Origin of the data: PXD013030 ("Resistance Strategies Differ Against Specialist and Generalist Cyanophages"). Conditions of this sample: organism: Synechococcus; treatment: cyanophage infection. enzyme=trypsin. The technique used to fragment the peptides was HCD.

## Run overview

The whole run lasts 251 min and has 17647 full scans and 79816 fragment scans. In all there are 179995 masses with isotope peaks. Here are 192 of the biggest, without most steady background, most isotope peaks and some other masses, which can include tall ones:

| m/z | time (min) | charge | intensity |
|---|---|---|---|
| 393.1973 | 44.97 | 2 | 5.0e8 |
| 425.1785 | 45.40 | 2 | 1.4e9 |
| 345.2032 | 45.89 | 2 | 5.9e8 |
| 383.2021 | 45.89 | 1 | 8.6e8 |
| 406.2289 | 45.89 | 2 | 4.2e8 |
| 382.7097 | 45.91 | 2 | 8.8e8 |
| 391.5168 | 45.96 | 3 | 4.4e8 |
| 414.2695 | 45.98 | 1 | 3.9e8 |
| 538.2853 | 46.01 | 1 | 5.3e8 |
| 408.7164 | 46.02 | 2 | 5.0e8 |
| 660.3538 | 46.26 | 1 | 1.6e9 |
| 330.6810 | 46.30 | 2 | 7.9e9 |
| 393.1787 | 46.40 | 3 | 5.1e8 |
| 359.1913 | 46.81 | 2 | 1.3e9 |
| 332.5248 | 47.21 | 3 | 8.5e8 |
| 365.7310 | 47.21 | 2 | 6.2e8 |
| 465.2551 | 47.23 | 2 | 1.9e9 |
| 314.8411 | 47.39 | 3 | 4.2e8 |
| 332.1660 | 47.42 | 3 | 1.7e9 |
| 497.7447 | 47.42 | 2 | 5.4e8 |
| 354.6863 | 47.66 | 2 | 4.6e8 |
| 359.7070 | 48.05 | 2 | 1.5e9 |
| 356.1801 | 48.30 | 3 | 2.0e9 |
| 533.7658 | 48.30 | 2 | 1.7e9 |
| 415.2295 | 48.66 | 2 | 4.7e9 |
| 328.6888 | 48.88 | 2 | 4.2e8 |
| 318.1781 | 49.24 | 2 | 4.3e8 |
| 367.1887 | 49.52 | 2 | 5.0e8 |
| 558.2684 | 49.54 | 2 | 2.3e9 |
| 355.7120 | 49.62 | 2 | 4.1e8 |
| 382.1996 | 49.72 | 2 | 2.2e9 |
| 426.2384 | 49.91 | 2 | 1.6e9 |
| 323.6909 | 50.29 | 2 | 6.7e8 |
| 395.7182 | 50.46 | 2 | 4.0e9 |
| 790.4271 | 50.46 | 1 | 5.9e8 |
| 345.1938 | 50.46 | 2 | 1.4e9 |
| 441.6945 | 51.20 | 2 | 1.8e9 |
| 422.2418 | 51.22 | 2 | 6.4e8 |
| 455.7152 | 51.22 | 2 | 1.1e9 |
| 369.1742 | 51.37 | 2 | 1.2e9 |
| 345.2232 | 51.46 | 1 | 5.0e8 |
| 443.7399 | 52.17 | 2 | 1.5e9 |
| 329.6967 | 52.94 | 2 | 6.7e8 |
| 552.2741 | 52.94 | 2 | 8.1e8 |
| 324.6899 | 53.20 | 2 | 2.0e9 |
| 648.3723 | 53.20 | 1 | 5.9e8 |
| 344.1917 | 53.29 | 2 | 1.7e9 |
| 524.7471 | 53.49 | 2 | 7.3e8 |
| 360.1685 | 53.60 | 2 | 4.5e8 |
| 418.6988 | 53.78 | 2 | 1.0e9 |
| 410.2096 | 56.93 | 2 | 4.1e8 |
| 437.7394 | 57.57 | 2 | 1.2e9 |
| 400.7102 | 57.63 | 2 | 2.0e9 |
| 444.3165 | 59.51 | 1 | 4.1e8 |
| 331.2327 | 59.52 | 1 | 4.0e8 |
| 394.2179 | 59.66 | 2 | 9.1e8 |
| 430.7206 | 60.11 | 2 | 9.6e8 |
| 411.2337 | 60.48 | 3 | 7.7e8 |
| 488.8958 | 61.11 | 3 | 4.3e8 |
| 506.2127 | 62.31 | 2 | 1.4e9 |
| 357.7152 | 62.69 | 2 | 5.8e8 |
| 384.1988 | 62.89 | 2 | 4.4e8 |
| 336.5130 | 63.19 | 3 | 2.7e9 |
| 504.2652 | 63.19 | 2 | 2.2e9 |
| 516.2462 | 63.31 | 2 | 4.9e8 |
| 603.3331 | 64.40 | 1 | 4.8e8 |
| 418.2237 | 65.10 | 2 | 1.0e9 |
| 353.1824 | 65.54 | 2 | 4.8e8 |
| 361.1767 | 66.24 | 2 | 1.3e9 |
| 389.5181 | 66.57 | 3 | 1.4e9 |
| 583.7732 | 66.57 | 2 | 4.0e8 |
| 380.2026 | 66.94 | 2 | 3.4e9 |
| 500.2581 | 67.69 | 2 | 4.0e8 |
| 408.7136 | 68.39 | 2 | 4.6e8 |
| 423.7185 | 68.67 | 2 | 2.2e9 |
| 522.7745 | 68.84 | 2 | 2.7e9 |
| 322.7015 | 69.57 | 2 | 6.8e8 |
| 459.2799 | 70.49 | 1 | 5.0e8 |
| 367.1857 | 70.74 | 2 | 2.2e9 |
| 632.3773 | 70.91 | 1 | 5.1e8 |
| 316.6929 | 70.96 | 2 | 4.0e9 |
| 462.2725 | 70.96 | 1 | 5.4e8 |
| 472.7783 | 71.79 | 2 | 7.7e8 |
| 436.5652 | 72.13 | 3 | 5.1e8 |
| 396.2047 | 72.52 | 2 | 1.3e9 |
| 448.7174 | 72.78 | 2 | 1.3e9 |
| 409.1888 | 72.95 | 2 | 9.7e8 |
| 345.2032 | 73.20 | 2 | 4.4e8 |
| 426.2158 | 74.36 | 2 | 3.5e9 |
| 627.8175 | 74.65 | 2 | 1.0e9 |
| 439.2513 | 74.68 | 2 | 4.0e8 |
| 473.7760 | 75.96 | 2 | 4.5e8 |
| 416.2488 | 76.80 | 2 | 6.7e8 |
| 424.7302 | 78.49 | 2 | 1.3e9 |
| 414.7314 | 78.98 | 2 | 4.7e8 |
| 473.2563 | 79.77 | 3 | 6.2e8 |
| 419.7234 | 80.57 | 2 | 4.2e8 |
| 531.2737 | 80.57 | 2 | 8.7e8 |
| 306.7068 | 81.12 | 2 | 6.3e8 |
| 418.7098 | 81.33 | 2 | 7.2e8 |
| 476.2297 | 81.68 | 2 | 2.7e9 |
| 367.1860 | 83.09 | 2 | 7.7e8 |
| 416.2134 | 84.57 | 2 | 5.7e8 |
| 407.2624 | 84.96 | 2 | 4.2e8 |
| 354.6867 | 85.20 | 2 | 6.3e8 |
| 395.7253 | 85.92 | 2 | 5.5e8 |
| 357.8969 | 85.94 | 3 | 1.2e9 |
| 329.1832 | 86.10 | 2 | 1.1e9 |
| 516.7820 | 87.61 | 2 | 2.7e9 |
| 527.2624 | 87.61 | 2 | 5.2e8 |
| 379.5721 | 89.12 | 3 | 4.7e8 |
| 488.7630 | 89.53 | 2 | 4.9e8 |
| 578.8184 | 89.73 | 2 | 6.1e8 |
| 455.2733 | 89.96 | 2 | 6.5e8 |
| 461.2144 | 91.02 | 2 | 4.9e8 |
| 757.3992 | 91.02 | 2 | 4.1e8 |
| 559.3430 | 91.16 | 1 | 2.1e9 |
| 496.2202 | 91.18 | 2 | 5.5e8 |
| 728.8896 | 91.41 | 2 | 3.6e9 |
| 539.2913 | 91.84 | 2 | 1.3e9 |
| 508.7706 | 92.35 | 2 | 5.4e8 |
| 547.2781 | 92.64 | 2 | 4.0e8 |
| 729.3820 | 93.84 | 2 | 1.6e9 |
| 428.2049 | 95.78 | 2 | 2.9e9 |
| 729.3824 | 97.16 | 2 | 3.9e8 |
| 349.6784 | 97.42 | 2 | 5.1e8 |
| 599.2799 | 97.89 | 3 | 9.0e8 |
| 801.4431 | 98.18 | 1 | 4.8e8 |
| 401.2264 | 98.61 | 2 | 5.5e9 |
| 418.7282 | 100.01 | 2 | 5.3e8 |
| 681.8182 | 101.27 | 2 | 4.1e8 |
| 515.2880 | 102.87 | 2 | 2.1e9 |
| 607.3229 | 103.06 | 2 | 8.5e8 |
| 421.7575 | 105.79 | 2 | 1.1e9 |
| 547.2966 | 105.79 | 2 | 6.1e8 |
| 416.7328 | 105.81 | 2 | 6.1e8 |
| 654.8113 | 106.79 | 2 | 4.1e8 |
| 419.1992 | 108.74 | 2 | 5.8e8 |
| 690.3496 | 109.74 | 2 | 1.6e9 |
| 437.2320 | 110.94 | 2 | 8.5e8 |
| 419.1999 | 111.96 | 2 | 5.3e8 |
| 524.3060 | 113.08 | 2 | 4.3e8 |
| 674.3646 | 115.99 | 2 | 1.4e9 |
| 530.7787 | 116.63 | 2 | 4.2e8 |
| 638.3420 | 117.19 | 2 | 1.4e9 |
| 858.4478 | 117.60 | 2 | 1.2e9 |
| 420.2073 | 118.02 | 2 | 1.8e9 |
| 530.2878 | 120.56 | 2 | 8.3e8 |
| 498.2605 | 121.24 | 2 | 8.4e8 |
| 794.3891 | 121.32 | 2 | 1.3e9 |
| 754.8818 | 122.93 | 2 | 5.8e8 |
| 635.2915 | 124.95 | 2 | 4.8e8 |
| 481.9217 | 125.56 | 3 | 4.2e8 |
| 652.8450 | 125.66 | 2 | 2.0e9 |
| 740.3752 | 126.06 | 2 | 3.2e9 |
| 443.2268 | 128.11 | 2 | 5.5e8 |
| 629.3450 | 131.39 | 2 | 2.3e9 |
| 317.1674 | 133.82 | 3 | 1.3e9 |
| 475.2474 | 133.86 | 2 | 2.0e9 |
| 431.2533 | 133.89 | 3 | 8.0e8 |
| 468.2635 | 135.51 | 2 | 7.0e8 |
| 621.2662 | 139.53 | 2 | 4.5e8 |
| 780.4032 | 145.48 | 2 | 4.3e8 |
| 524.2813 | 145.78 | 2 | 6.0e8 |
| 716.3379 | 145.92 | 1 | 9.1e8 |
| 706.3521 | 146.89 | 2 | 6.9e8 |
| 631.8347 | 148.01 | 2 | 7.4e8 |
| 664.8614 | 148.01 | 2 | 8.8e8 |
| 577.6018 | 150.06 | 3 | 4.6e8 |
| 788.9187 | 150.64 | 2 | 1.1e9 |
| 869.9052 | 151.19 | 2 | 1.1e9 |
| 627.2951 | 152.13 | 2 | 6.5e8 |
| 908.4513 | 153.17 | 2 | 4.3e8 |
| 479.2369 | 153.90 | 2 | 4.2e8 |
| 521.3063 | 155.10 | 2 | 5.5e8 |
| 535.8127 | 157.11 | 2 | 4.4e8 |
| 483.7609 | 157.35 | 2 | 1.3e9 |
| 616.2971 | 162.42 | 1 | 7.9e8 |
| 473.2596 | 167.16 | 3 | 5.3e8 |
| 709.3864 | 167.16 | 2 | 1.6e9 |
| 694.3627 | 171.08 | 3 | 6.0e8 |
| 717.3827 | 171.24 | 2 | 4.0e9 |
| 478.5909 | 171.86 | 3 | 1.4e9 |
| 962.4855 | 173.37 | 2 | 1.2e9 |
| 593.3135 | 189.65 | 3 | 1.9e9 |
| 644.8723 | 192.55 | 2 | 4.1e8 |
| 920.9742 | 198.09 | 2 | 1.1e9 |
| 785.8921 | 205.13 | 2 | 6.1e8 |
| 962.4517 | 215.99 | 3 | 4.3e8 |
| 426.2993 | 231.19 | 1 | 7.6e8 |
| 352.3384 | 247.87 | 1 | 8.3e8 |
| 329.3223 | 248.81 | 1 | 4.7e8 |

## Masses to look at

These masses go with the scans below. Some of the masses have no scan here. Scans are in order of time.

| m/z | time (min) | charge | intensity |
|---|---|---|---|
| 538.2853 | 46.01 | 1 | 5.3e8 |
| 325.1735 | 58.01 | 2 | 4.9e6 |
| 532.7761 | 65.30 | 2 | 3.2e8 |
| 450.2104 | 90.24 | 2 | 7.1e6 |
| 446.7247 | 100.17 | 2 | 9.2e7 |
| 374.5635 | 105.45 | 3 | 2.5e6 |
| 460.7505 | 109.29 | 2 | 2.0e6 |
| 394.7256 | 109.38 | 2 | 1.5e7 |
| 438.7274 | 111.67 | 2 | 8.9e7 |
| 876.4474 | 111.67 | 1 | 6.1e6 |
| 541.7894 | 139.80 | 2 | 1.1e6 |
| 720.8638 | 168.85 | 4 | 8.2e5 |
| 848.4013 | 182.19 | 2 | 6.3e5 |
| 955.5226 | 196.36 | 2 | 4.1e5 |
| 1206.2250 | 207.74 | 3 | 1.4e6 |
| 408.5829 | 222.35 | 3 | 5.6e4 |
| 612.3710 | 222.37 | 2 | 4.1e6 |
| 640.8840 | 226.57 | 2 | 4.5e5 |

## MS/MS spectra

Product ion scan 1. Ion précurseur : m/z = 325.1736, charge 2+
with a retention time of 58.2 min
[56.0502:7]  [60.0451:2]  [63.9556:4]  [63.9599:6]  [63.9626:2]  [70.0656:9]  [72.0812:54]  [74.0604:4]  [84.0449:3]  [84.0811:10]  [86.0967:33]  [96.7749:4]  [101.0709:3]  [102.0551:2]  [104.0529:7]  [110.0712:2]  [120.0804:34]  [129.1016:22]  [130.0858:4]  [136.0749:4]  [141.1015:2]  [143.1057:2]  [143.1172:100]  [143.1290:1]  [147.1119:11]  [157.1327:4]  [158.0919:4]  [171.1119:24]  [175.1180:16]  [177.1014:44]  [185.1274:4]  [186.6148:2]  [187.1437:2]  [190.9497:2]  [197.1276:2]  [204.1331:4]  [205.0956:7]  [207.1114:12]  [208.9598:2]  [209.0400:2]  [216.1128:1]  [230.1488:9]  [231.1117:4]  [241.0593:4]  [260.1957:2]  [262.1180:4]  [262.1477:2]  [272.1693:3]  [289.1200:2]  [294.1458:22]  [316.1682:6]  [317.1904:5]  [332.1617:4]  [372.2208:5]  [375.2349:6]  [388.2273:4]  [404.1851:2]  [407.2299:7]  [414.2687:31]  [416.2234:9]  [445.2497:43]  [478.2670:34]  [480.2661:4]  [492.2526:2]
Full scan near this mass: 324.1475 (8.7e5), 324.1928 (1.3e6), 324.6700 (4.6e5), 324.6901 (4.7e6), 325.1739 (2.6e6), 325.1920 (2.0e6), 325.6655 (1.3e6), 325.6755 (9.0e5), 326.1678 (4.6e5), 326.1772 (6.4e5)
Hits: {"GFGAAAR": 0.99}
Interpreted peaks: a2 at 177.1014 | y5 at 445.2497 | imm F at 120.0804 | y1 at 175.1180 | b2 at 205.0956 | prec-H2O(2+) at 316.1682 | y3 at 317.1904 | y1-NH3 at 158.0919 | b3 at 262.1180 | y4 at 388.2273 | b5 at 404.1851

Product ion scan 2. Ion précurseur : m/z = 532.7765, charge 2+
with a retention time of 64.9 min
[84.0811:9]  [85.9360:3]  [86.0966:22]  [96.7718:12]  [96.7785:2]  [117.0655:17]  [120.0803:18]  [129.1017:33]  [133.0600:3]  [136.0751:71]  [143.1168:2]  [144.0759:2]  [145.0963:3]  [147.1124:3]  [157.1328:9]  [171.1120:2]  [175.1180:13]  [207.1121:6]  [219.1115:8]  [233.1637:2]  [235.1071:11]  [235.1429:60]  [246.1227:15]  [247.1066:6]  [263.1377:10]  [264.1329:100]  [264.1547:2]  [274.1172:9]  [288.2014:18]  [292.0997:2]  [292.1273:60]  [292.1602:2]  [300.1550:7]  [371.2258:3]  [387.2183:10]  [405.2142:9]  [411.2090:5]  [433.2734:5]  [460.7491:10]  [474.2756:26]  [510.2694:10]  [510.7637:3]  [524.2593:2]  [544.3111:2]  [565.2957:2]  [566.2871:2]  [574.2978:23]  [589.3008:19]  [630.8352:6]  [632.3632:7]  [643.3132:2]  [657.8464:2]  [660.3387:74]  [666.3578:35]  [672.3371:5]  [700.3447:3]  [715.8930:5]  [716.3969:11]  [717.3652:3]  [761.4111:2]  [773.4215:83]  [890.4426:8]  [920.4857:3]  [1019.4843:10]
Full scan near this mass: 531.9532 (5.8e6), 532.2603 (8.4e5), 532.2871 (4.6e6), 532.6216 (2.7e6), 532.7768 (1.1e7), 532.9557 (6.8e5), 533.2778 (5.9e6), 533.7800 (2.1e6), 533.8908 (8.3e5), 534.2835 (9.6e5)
Hits: {"(cam)-SFIADGNKR": 0.80, "another sequence or form": 0.20}
Interpreted peaks: a2 at 264.1329 | y7 at 773.4215 | y6 at 660.3387 | b2 at 292.1273 | y4 at 474.2756 | imm L/I at 86.0966 | y5 at 589.3008 | imm F at 120.0803 | a1 at 117.0655 | y1 at 175.1180 | y8(2+) at 460.7491 | y7(2+) at 387.2183 | b2-H2O at 274.1172 | b3 at 405.2142 | imm K-NH3 at 84.0811 | internal IAD at 300.1550 | y8 at 920.4857 | prec-NH3(2+) at 524.2593 | y6-NH3 at 643.3132

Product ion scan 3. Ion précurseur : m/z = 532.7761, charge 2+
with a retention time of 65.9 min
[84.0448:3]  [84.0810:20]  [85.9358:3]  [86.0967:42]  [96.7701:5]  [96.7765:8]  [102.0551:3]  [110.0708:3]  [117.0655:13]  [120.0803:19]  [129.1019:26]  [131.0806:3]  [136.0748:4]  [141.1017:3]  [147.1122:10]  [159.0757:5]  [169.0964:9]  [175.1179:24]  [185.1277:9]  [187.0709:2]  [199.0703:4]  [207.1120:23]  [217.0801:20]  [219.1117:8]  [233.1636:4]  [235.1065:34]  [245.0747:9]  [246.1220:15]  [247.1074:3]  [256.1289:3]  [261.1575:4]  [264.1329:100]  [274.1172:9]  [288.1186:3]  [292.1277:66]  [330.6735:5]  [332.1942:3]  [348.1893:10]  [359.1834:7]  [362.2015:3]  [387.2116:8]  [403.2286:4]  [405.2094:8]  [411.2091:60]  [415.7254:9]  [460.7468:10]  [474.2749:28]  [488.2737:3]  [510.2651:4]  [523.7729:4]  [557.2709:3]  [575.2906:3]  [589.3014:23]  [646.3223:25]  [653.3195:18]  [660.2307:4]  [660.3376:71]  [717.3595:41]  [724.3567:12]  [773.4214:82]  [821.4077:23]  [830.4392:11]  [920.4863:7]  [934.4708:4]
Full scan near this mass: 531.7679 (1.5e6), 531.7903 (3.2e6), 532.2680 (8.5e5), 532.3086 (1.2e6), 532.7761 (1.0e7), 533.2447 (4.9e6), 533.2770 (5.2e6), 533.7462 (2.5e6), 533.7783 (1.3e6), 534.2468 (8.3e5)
Hits: none found

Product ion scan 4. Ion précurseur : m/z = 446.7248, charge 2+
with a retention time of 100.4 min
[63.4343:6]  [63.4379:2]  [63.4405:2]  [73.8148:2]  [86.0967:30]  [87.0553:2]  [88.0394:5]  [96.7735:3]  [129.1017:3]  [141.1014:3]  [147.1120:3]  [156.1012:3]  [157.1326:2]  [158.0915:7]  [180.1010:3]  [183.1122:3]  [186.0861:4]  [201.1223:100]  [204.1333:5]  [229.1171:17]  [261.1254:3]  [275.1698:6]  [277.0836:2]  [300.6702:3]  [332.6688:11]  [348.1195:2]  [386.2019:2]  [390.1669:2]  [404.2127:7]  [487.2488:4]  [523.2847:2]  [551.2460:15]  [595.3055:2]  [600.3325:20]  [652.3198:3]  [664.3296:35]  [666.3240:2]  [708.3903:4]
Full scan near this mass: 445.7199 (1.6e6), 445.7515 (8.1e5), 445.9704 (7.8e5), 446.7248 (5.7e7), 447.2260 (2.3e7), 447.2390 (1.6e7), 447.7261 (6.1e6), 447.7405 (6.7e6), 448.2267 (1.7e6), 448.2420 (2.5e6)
Hits: {"DILM(ox)EAGK": 0.99}
Interpreted peaks: a2 at 201.1223 | y6 at 664.3296 | imm L/I at 86.0967 | y6-CH4SO at 600.3325 | b2 at 229.1171 | y5 at 551.2460 | y6(2+) at 332.6688 | y4 at 404.2127 | y3 at 275.1698 | a1 at 88.0394 | y2 at 204.1333 | y5-CH4SO at 487.2488 | y1 at 147.1120 | internal LM(ox) at 261.1254 | y1-H2O at 129.1017 | y6-CH4SO(2+) at 300.6702 | y4-H2O at 386.2019 | internal LM(ox)E at 390.1669 | internal M(ox)E at 277.0836 | internal M(ox)EA at 348.1195

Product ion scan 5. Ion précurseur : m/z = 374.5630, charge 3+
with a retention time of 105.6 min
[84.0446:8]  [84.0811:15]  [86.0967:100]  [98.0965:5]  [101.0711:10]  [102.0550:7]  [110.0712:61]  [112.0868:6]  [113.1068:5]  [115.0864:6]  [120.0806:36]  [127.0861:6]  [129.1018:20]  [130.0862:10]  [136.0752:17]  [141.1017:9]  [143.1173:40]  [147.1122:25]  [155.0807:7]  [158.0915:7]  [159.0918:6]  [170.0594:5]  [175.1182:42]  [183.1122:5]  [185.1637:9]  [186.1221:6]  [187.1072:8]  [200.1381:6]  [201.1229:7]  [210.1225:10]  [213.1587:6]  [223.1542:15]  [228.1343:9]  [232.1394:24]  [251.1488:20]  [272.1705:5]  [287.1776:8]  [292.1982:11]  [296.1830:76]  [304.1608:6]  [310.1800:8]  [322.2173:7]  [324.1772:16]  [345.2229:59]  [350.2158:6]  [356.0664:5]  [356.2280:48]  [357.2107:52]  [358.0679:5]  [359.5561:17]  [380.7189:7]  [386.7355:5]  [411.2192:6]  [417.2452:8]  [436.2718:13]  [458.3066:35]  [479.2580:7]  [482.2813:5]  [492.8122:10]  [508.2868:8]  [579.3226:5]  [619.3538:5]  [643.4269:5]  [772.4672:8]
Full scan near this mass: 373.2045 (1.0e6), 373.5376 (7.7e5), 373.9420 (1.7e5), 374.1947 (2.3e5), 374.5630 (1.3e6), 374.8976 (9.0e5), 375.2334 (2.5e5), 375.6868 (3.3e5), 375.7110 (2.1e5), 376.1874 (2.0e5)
Hits: {"HLVEK(cam)LLGR": 0.90}
Interpreted peaks: imm L/I at 86.0967 | imm H at 110.0712 | y3 at 345.2229 | y1 at 175.1182 | y4 at 458.3066 | y2 at 232.1394 | b2 at 251.1488 | b5-NH3(2+) at 324.1772 | a2 at 223.1542 | y7(2+) at 436.2718 | y8(2+) at 492.8122 | internal LV-CO at 185.1637 | y6 at 772.4672 | imm E-H2O at 84.0446 | b6-NH3(2+) at 380.7189 | y1-NH3 at 158.0915 | y5(2+) at 322.2173 | b4 at 479.2580 | imm E at 102.0550 | imm R-NH3 at 112.0868 | b3 at 350.2158 | internal LV at 213.1587 | y5 at 643.4269 | y6(2+) at 386.7355

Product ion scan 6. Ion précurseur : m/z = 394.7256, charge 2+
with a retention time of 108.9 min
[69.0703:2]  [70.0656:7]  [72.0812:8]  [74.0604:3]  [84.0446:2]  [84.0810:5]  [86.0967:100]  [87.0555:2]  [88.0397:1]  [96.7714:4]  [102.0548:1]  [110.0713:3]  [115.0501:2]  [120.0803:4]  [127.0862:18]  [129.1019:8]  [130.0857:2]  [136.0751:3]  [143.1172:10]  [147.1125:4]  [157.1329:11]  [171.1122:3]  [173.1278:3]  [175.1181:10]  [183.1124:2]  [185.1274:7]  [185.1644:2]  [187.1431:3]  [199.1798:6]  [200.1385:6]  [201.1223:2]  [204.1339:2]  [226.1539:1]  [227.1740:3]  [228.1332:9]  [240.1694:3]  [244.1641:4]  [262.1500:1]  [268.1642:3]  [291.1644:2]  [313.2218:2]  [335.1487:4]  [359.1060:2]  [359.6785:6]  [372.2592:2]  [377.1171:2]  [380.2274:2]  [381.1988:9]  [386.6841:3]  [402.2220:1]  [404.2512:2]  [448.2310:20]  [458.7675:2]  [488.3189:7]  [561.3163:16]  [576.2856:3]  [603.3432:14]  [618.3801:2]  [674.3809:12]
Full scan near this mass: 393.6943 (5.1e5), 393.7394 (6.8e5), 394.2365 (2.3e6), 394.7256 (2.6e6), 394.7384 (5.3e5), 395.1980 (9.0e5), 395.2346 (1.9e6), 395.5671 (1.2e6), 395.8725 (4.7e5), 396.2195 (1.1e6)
Hits: {"GGLILC(cam)R": 0.95}
Interpreted peaks: imm L/I at 86.0967 | y3 at 448.2310 | y4 at 561.3163 | y1 at 175.1181 | internal GL-CO at 143.1172 | b3 at 228.1332 | internal LI-CO at 199.1798 | a3 at 200.1385 | y2 at 335.1487 | internal LI at 227.1740 | internal GL at 171.1122 | a2 at 87.0555 | b2 at 115.0501

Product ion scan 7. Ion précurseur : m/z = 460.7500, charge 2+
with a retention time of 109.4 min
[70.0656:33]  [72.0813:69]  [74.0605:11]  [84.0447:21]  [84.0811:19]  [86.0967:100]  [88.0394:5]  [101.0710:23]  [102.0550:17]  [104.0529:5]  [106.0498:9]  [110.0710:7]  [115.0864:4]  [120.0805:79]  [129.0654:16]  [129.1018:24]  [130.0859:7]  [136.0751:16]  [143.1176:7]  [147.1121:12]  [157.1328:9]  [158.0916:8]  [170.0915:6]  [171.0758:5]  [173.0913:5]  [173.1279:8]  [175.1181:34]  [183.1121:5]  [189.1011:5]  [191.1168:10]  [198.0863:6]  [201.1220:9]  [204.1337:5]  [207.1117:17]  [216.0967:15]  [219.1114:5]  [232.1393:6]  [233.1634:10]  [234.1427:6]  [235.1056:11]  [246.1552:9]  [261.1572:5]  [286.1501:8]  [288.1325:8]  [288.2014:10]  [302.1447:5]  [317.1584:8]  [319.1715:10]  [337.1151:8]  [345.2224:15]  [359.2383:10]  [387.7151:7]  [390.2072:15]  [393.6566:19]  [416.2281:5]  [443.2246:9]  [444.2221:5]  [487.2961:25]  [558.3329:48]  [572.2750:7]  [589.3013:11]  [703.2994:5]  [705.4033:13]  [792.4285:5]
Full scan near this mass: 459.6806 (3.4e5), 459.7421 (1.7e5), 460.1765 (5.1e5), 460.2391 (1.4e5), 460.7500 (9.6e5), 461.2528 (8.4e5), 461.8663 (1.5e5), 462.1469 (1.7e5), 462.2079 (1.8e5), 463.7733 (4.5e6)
Hits: {"AGSFAQLAR": 0.99}
Interpreted peaks: imm L/I at 86.0967 | imm F at 120.0805 | y5 at 558.3329 | y1 at 175.1181 | y4 at 487.2961 | a2 at 101.0710 | imm Q-NH3 at 84.0447 | internal SF-CO at 207.1117 | b2 at 129.0654 | b3 at 216.0967 | y6 at 705.4033 | internal SF at 235.1056 | y3 at 359.2383 | internal FA-CO at 191.1168 | y2 at 246.1552 | y1-NH3 at 158.0916 | y7-H2O(2+) at 387.7151 | b3-H2O at 198.0863 | internal FA at 219.1114 | y7 at 792.4285 | y8-H2O(2+) at 416.2281

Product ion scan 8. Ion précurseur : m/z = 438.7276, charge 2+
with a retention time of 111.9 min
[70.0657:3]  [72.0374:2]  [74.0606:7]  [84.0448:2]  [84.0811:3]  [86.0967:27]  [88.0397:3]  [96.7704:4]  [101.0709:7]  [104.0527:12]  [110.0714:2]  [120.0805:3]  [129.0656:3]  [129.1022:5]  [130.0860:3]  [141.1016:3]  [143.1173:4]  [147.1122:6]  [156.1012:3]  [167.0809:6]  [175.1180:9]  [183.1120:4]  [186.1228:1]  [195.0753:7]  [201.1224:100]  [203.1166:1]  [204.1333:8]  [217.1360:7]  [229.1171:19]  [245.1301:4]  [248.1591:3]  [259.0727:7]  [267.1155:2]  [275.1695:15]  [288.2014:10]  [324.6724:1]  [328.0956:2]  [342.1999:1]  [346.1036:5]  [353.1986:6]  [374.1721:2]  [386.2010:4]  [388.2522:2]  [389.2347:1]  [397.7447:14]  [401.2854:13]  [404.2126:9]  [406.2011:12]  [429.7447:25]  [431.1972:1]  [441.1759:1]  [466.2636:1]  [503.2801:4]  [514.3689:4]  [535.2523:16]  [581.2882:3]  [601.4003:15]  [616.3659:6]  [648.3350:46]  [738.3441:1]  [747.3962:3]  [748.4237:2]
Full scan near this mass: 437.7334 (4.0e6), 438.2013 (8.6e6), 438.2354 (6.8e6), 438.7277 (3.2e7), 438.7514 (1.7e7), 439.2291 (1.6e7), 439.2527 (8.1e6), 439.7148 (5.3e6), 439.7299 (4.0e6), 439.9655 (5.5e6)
Compared with scan 4, this peptide measures about 15.99 Da lighter. The peaks in common include that scan's b2, y1, y2, y3 and y4. Moved by the same mass, divided by the ion's charge: that scan's y5 to 535.2523, y6 to 648.3350, y6(2+) to 324.6724.
Hits: {"DILMEAGK": 0.99}
Interpreted peaks: a2 at 201.1224 | y6 at 648.3350 | imm L/I at 86.0967 | b2 at 229.1171 | y5 at 535.2523 | y3 at 275.1695 | imm M at 104.0527 | y4 at 404.2126 | y2 at 204.1333 | internal LM-CO at 217.1360 | internal AG-CO at 101.0709 | y1 at 147.1122 | y1-H2O at 129.1022 | y4-H2O at 386.2010 | internal LM at 245.1301 | imm K-NH3 at 84.0811 | internal AG at 129.0656 | y1-NH3 at 130.0860 | a1 at 88.0397 | internal LME at 374.1721 | imm E-H2O at 84.0448 | y6(2+) at 324.6724 | b3 at 342.1999 | y2-H2O at 186.1228

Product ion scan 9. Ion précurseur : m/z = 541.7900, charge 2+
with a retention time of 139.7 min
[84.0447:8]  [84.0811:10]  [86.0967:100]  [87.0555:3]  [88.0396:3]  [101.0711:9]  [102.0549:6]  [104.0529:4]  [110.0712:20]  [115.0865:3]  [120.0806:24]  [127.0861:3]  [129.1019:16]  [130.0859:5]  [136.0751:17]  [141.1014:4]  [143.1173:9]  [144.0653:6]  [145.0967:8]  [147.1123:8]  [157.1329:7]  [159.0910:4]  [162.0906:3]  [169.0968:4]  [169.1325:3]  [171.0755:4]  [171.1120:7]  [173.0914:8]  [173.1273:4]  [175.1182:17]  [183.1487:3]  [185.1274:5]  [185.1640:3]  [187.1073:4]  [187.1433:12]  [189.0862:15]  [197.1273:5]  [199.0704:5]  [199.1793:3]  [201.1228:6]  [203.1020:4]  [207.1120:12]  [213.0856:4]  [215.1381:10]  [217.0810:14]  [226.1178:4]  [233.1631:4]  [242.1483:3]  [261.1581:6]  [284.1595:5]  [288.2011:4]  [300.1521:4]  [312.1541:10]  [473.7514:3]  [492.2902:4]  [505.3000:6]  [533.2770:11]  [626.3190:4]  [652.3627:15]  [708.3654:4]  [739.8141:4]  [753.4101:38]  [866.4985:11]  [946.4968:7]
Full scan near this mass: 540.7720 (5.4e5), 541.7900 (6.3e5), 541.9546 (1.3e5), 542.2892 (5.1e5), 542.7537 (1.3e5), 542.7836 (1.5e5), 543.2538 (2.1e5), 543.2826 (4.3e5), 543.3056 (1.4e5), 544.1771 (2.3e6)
Hits: {"DTITFSGTLK": 0.99}
Interpreted peaks: imm L/I at 86.0967 | y7 at 753.4101 | imm F at 120.0806 | y1-H2O at 129.1019 | a2 at 189.0862 | y6 at 652.3627 | b2 at 217.0810 | internal TI-CO at 187.1433 | y8 at 866.4985 | prec-NH3(2+) at 533.2770 | imm K-NH3 at 84.0811 | b3-H2O at 312.1541 | internal TI at 215.1381 | y1 at 147.1123 | y5 at 505.3000 | b2-H2O at 199.0704 | internal TI-H2O at 197.1273 | y1-NH3 at 130.0859 | a1 at 88.0396

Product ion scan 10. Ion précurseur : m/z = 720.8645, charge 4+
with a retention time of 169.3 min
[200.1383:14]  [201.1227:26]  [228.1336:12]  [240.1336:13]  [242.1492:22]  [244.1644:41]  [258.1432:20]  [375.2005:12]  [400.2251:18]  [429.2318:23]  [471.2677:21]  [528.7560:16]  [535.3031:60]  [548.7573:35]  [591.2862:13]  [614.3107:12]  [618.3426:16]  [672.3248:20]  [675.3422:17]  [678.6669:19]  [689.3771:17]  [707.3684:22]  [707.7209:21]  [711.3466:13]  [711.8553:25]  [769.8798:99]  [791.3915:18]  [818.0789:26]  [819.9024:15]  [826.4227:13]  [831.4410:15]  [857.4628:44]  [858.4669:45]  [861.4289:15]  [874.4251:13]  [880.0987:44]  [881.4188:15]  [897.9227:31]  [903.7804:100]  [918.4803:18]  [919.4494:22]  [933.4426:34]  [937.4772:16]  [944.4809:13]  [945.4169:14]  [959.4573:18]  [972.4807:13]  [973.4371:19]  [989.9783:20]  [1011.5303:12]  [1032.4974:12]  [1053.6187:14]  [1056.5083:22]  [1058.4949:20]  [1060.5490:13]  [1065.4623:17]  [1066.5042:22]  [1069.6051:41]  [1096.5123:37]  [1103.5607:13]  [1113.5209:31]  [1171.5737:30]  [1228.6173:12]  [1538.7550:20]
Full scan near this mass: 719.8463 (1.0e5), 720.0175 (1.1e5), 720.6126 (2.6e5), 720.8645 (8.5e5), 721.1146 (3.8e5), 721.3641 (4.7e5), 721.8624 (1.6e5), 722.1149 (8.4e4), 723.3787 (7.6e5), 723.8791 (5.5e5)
Hits: no confident match

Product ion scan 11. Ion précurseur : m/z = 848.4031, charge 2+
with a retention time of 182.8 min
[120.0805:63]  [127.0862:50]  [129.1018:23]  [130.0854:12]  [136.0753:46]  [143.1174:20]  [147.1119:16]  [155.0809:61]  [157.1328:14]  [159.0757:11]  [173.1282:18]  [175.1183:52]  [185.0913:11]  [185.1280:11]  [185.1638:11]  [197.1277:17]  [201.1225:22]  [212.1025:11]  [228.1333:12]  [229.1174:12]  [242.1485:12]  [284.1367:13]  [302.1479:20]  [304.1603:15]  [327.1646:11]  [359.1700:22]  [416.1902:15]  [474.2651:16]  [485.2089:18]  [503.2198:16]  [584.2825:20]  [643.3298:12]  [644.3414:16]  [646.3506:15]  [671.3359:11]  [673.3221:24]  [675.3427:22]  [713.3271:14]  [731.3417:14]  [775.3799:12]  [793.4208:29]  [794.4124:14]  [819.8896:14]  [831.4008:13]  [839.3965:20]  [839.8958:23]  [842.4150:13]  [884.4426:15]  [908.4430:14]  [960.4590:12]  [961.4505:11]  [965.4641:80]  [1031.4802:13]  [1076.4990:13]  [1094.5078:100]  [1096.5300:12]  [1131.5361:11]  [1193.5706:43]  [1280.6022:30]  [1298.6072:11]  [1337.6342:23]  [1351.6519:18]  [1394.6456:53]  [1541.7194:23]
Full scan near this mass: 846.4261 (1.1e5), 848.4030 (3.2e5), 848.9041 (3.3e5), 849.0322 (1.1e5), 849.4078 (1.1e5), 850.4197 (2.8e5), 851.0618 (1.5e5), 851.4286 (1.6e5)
Hits: {"GPFGGSVEGDFTAAVER": 0.99}
Interpreted peaks: y10 at 1094.5078 | y9 at 965.4641 | imm F at 120.0805 | b2 at 155.0809 | y14 at 1394.6456 | y1 at 175.1183 | a2 at 127.0862 | y11 at 1193.5706 | y12 at 1280.6022 | y7 at 793.4208 | prec-NH3(2+) at 839.8958 | y13 at 1337.6342 | y15 at 1541.7194 | b4 at 359.1700 | internal VE-CO at 201.1225 | prec-H2O(2+) at 839.3965 | b3 at 302.1479 | b7-H2O at 584.2825 | b6-H2O at 485.2089 | y4 at 474.2651 | b6 at 503.2198 | y2 at 304.1603 | b5 at 416.1902 | y6 at 646.3506 | y16(2+) at 819.8896 | b8-H2O at 713.3271 | b8 at 731.3417 | y8 at 908.4430 | y10-H2O at 1076.4990 | b3-H2O at 284.1367 | internal VE at 229.1174 | internal AAV at 242.1485

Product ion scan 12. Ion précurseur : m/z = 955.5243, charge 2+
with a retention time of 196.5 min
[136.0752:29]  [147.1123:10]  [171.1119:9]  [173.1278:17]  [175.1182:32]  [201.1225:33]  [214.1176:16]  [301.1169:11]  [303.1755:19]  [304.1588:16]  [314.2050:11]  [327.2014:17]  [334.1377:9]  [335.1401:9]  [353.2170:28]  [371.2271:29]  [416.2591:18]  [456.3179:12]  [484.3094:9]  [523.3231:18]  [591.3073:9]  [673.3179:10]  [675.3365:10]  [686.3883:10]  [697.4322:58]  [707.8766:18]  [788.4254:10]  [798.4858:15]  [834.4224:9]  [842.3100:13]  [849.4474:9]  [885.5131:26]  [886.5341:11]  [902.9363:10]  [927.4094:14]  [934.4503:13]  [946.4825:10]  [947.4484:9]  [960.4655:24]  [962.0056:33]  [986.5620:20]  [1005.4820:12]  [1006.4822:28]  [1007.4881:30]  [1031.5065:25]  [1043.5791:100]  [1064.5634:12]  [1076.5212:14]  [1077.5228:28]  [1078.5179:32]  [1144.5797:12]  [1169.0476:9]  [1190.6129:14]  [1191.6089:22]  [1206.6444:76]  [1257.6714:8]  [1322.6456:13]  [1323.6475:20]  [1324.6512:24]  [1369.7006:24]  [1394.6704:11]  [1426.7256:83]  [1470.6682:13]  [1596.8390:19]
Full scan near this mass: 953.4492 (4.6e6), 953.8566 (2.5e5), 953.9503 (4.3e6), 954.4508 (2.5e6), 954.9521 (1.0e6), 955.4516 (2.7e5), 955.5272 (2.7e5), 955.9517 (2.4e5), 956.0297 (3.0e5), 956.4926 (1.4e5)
Hits: {"SLIGLGYYGTSTPALIQR": 0.99}
Interpreted peaks: y10 at 1043.5791 | y13 at 1426.7256 | y11 at 1206.6444 | y6 at 697.4322 | b2 at 201.1225 | y1 at 175.1182 | imm Y at 136.0752 | b4 at 371.2271 | b4-H2O at 353.2170 | y8 at 885.5131 | y12 at 1369.7006 | y9 at 986.5620 | y15 at 1596.8390 | y2 at 303.1755 | b6-H2O at 523.3231 | y3 at 416.2591 | a2 at 173.1278 | y7 at 798.4858 | a5 at 456.3179 | b3 at 314.2050 | b7-H2O at 686.3883 | internal IG at 171.1119 | b5 at 484.3094 | b8-H2O at 849.4474

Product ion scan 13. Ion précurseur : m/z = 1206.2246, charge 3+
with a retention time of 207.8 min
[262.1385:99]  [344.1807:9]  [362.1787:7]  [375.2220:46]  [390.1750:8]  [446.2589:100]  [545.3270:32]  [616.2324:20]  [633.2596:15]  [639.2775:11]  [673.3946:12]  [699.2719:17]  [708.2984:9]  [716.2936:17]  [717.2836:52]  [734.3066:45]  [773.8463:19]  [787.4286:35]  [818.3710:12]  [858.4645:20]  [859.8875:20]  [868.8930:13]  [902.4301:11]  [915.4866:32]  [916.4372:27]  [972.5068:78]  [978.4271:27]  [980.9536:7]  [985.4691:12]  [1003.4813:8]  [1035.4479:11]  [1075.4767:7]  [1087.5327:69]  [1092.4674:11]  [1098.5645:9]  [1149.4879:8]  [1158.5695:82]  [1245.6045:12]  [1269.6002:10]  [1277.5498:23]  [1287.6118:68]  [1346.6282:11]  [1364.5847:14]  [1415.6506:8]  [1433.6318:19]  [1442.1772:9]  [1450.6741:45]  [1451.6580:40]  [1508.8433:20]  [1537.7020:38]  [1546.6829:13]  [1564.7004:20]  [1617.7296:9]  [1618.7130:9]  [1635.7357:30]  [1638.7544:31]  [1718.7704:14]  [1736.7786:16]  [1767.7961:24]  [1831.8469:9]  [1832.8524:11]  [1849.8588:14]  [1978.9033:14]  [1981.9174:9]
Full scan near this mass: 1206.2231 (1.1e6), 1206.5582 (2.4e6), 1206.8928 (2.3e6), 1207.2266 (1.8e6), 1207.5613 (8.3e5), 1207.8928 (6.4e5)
Hits: {"AGNFGGETPFGGGGASSLATLETSYEADGGANQVAIDK": 0.99}
Interpreted peaks: y4 at 446.2589 | y2 at 262.1385 | y12 at 1158.5695 | y10 at 972.5068 | y11 at 1087.5327 | y13 at 1287.6118 | b8-NH3 at 717.2836 | y3 at 375.2220 | y14 at 1450.6741 | b8 at 734.3066 | y15 at 1537.7020 | y7 at 787.4286 | y5 at 545.3270 | y9 at 915.4866 | y16 at 1638.7544 | b19 at 1635.7357 | b10 at 978.4271 | y17 at 1767.7961 | b15 at 1277.5498 | b7-NH3 at 616.2324 | y8 at 858.4645 | b18 at 1564.7004 | b8-H2O at 716.2936 | b20 at 1736.7786 | b7 at 633.2596 | b16 at 1364.5847 | b21 at 1849.8588 | b20-H2O at 1718.7704 | b22 at 1978.9033 | b18-H2O at 1546.6829 | b11 at 1035.4479 | b12 at 1092.4674 | b21-NH3 at 1832.8524 | y13-H2O at 1269.6002 | internal TLE at 344.1807 | y19 at 1981.9174 | b19-NH3 at 1618.7130 | b19-H2O at 1617.7296 | y30(2+) at 1442.1772 | b21-H2O at 1831.8469 | b4 at 390.1750 | b13 at 1149.4879 | a4 at 362.1787

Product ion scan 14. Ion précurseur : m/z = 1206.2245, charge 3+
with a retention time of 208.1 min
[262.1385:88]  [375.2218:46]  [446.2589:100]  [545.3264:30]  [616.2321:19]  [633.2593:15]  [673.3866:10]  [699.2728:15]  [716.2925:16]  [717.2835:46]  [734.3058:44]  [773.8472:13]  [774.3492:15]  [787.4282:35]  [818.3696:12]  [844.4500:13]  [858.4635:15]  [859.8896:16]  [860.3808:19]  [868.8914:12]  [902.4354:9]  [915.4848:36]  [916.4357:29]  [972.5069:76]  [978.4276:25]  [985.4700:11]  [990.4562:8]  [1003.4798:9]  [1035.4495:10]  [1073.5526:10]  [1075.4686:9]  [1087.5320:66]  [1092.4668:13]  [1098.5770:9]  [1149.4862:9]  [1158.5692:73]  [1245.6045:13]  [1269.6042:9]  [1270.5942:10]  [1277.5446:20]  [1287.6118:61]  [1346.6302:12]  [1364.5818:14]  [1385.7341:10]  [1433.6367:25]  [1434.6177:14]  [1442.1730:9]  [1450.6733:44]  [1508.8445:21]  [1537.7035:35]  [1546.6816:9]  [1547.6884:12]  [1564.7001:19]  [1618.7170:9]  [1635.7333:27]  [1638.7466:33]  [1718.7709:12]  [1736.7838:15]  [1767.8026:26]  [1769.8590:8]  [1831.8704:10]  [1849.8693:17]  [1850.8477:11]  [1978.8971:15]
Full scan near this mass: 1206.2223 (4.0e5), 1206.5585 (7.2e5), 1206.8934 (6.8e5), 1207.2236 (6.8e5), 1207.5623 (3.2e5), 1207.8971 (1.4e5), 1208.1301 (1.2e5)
Same precursor as scan 13 and at about the same time. Recurring here: scan 13's y11, y12, y13, y14, y15, y16, y17 and y30(2+).
Hits: {"AGNFGGETPFGGGGASSLATLETSYEADGGANQVAIDK": 0.99}
Interpreted peaks: y4 at 446.2589 | y2 at 262.1385 | y10 at 972.5069 | y12 at 1158.5692 | y11 at 1087.5320 | y13 at 1287.6118 | y3 at 375.2218 | b8-NH3 at 717.2835 | b8 at 734.3058 | y14 at 1450.6733 | y9 at 915.4848 | y7 at 787.4282 | y15 at 1537.7035 | y16 at 1638.7466 | y5 at 545.3264 | b19 at 1635.7333 | y17 at 1767.8026 | b10 at 978.4276 | y14-NH3 at 1433.6367 | b15 at 1277.5446 | b18 at 1564.7001 | b7-NH3 at 616.2321 | b21 at 1849.8693 | b8-H2O at 716.2925 | b20 at 1736.7838 | y8 at 858.4635 | b22 at 1978.8971 | b7 at 633.2593 | b16 at 1364.5818 | b12 at 1092.4668 | b20-H2O at 1718.7709 | b18-H2O 13C at 1547.6884 | y6 at 673.3866 | y13-NH3 at 1270.5942 | b11 at 1035.4495 | y13-H2O at 1269.6042 | b13 at 1149.4862 | b18-H2O at 1546.6816 | y30(2+) at 1442.1730 | b19-NH3 at 1618.7170

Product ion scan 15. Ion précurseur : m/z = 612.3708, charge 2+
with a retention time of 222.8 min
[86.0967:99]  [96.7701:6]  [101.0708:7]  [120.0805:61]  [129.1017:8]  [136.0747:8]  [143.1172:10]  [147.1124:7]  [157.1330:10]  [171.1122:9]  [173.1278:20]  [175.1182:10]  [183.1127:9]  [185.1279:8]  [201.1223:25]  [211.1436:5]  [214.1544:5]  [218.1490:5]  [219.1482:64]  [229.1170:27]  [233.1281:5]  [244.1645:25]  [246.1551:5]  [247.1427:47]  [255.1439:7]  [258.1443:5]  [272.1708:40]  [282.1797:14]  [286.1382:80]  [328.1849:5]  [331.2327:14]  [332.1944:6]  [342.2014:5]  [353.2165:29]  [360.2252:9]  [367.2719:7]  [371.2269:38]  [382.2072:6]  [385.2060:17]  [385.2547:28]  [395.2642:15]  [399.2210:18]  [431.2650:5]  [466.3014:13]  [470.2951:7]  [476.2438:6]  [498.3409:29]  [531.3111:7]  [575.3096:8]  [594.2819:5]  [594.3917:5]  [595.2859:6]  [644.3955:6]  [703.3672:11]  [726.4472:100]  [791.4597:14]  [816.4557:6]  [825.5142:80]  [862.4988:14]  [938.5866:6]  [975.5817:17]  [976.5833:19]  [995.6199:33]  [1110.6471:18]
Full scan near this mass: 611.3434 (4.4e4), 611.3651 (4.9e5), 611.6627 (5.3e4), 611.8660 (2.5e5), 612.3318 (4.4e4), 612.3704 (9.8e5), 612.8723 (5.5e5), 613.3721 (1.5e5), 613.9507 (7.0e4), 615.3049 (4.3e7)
Hits: {"LDGLVDLIIPR": 0.99}
Interpreted peaks: y6 at 726.4472 | imm L/I at 86.0967 | y7 at 825.5142 | b3 at 286.1382 | y2 at 272.1708 | a4 at 371.2269 | y9 at 995.6199 | y4 at 498.3409 | y3 at 385.2547 | b2 at 229.1170 | a2 at 201.1223 | b4 at 399.2210 | y10 at 1110.6471 | internal DGLV at 385.2060 | y1 at 175.1182 | internal GL-CO at 143.1172 | internal GL at 171.1122 | y2-NH3 at 255.1439 | y5-NH3 at 594.3917 | internal LVD at 328.1849 | internal DLI at 342.2014 | internal IP at 211.1436 | a3 at 258.1443

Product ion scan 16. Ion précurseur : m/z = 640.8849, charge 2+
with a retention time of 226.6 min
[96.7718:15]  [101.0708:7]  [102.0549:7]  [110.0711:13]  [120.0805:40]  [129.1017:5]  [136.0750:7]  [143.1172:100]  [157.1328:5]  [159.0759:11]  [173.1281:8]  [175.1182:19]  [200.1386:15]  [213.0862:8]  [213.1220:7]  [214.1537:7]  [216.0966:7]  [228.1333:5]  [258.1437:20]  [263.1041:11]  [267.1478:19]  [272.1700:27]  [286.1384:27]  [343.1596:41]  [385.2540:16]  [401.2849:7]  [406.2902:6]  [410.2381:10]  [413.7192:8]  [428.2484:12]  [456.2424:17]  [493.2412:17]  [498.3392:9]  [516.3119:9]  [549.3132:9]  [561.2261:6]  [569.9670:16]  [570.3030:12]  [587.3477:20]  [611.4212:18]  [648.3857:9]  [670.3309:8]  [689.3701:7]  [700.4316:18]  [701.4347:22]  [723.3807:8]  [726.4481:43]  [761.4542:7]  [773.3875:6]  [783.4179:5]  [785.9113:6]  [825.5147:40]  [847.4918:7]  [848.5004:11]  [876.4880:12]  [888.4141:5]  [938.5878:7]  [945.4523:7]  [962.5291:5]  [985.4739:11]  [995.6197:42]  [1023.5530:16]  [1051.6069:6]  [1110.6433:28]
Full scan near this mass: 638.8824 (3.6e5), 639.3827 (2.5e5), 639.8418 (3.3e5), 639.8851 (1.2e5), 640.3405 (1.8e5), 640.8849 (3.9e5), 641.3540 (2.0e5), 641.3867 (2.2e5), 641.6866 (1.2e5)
Relative to scan 15, the neutral mass is about 57.03 Da heavier. The peaks in common include that scan's y1, y2, y3, y4, y6, y7, y9 and y10. Moved by the same mass: scan 15's b2 to 286.1384, b3 to 343.1596, b4 to 456.2424.
Hits: {"(cam)-LDGLVDLIIPR": 0.90}
Interpreted peaks: a1 at 143.1172 | y6 at 726.4481 | y9 at 995.6197 | b3 at 343.1596 | y7 at 825.5147 | y10 at 1110.6433 | y2 at 272.1700 | b2 at 286.1384 | a2 at 258.1437 | y1 at 175.1182 | y5 at 611.4212 | b4 at 456.2424 | y3 at 385.2540 | a4 at 428.2484 | y4 at 498.3392 | b6 at 670.3309 | b7 at 783.4179

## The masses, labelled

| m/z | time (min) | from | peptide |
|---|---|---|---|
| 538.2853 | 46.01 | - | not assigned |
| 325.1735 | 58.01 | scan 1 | GFGAAAR |
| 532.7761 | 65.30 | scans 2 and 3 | (cam)-SFIADGNKR (uncertain) |
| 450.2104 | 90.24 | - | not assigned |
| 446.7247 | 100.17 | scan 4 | DILM(ox)EAGK |
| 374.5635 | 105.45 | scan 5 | HLVEK(cam)LLGR |
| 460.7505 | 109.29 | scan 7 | AGSFAQLAR |
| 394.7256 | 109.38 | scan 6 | GGLILC(cam)R |
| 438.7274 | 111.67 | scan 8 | DILMEAGK |
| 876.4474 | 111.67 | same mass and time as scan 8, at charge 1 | DILMEAGK |
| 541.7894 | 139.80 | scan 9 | DTITFSGTLK |
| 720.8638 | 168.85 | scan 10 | not assigned |
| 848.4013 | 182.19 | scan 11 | GPFGGSVEGDFTAAVER |
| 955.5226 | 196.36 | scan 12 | SLIGLGYYGTSTPALIQR |
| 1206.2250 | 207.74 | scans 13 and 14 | AGNFGGETPFGGGGASSLATLETSYEADGGANQVAIDK |
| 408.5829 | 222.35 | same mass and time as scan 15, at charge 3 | LDGLVDLIIPR |
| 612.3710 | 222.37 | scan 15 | LDGLVDLIIPR |
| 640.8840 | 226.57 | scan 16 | (cam)-LDGLVDLIIPR |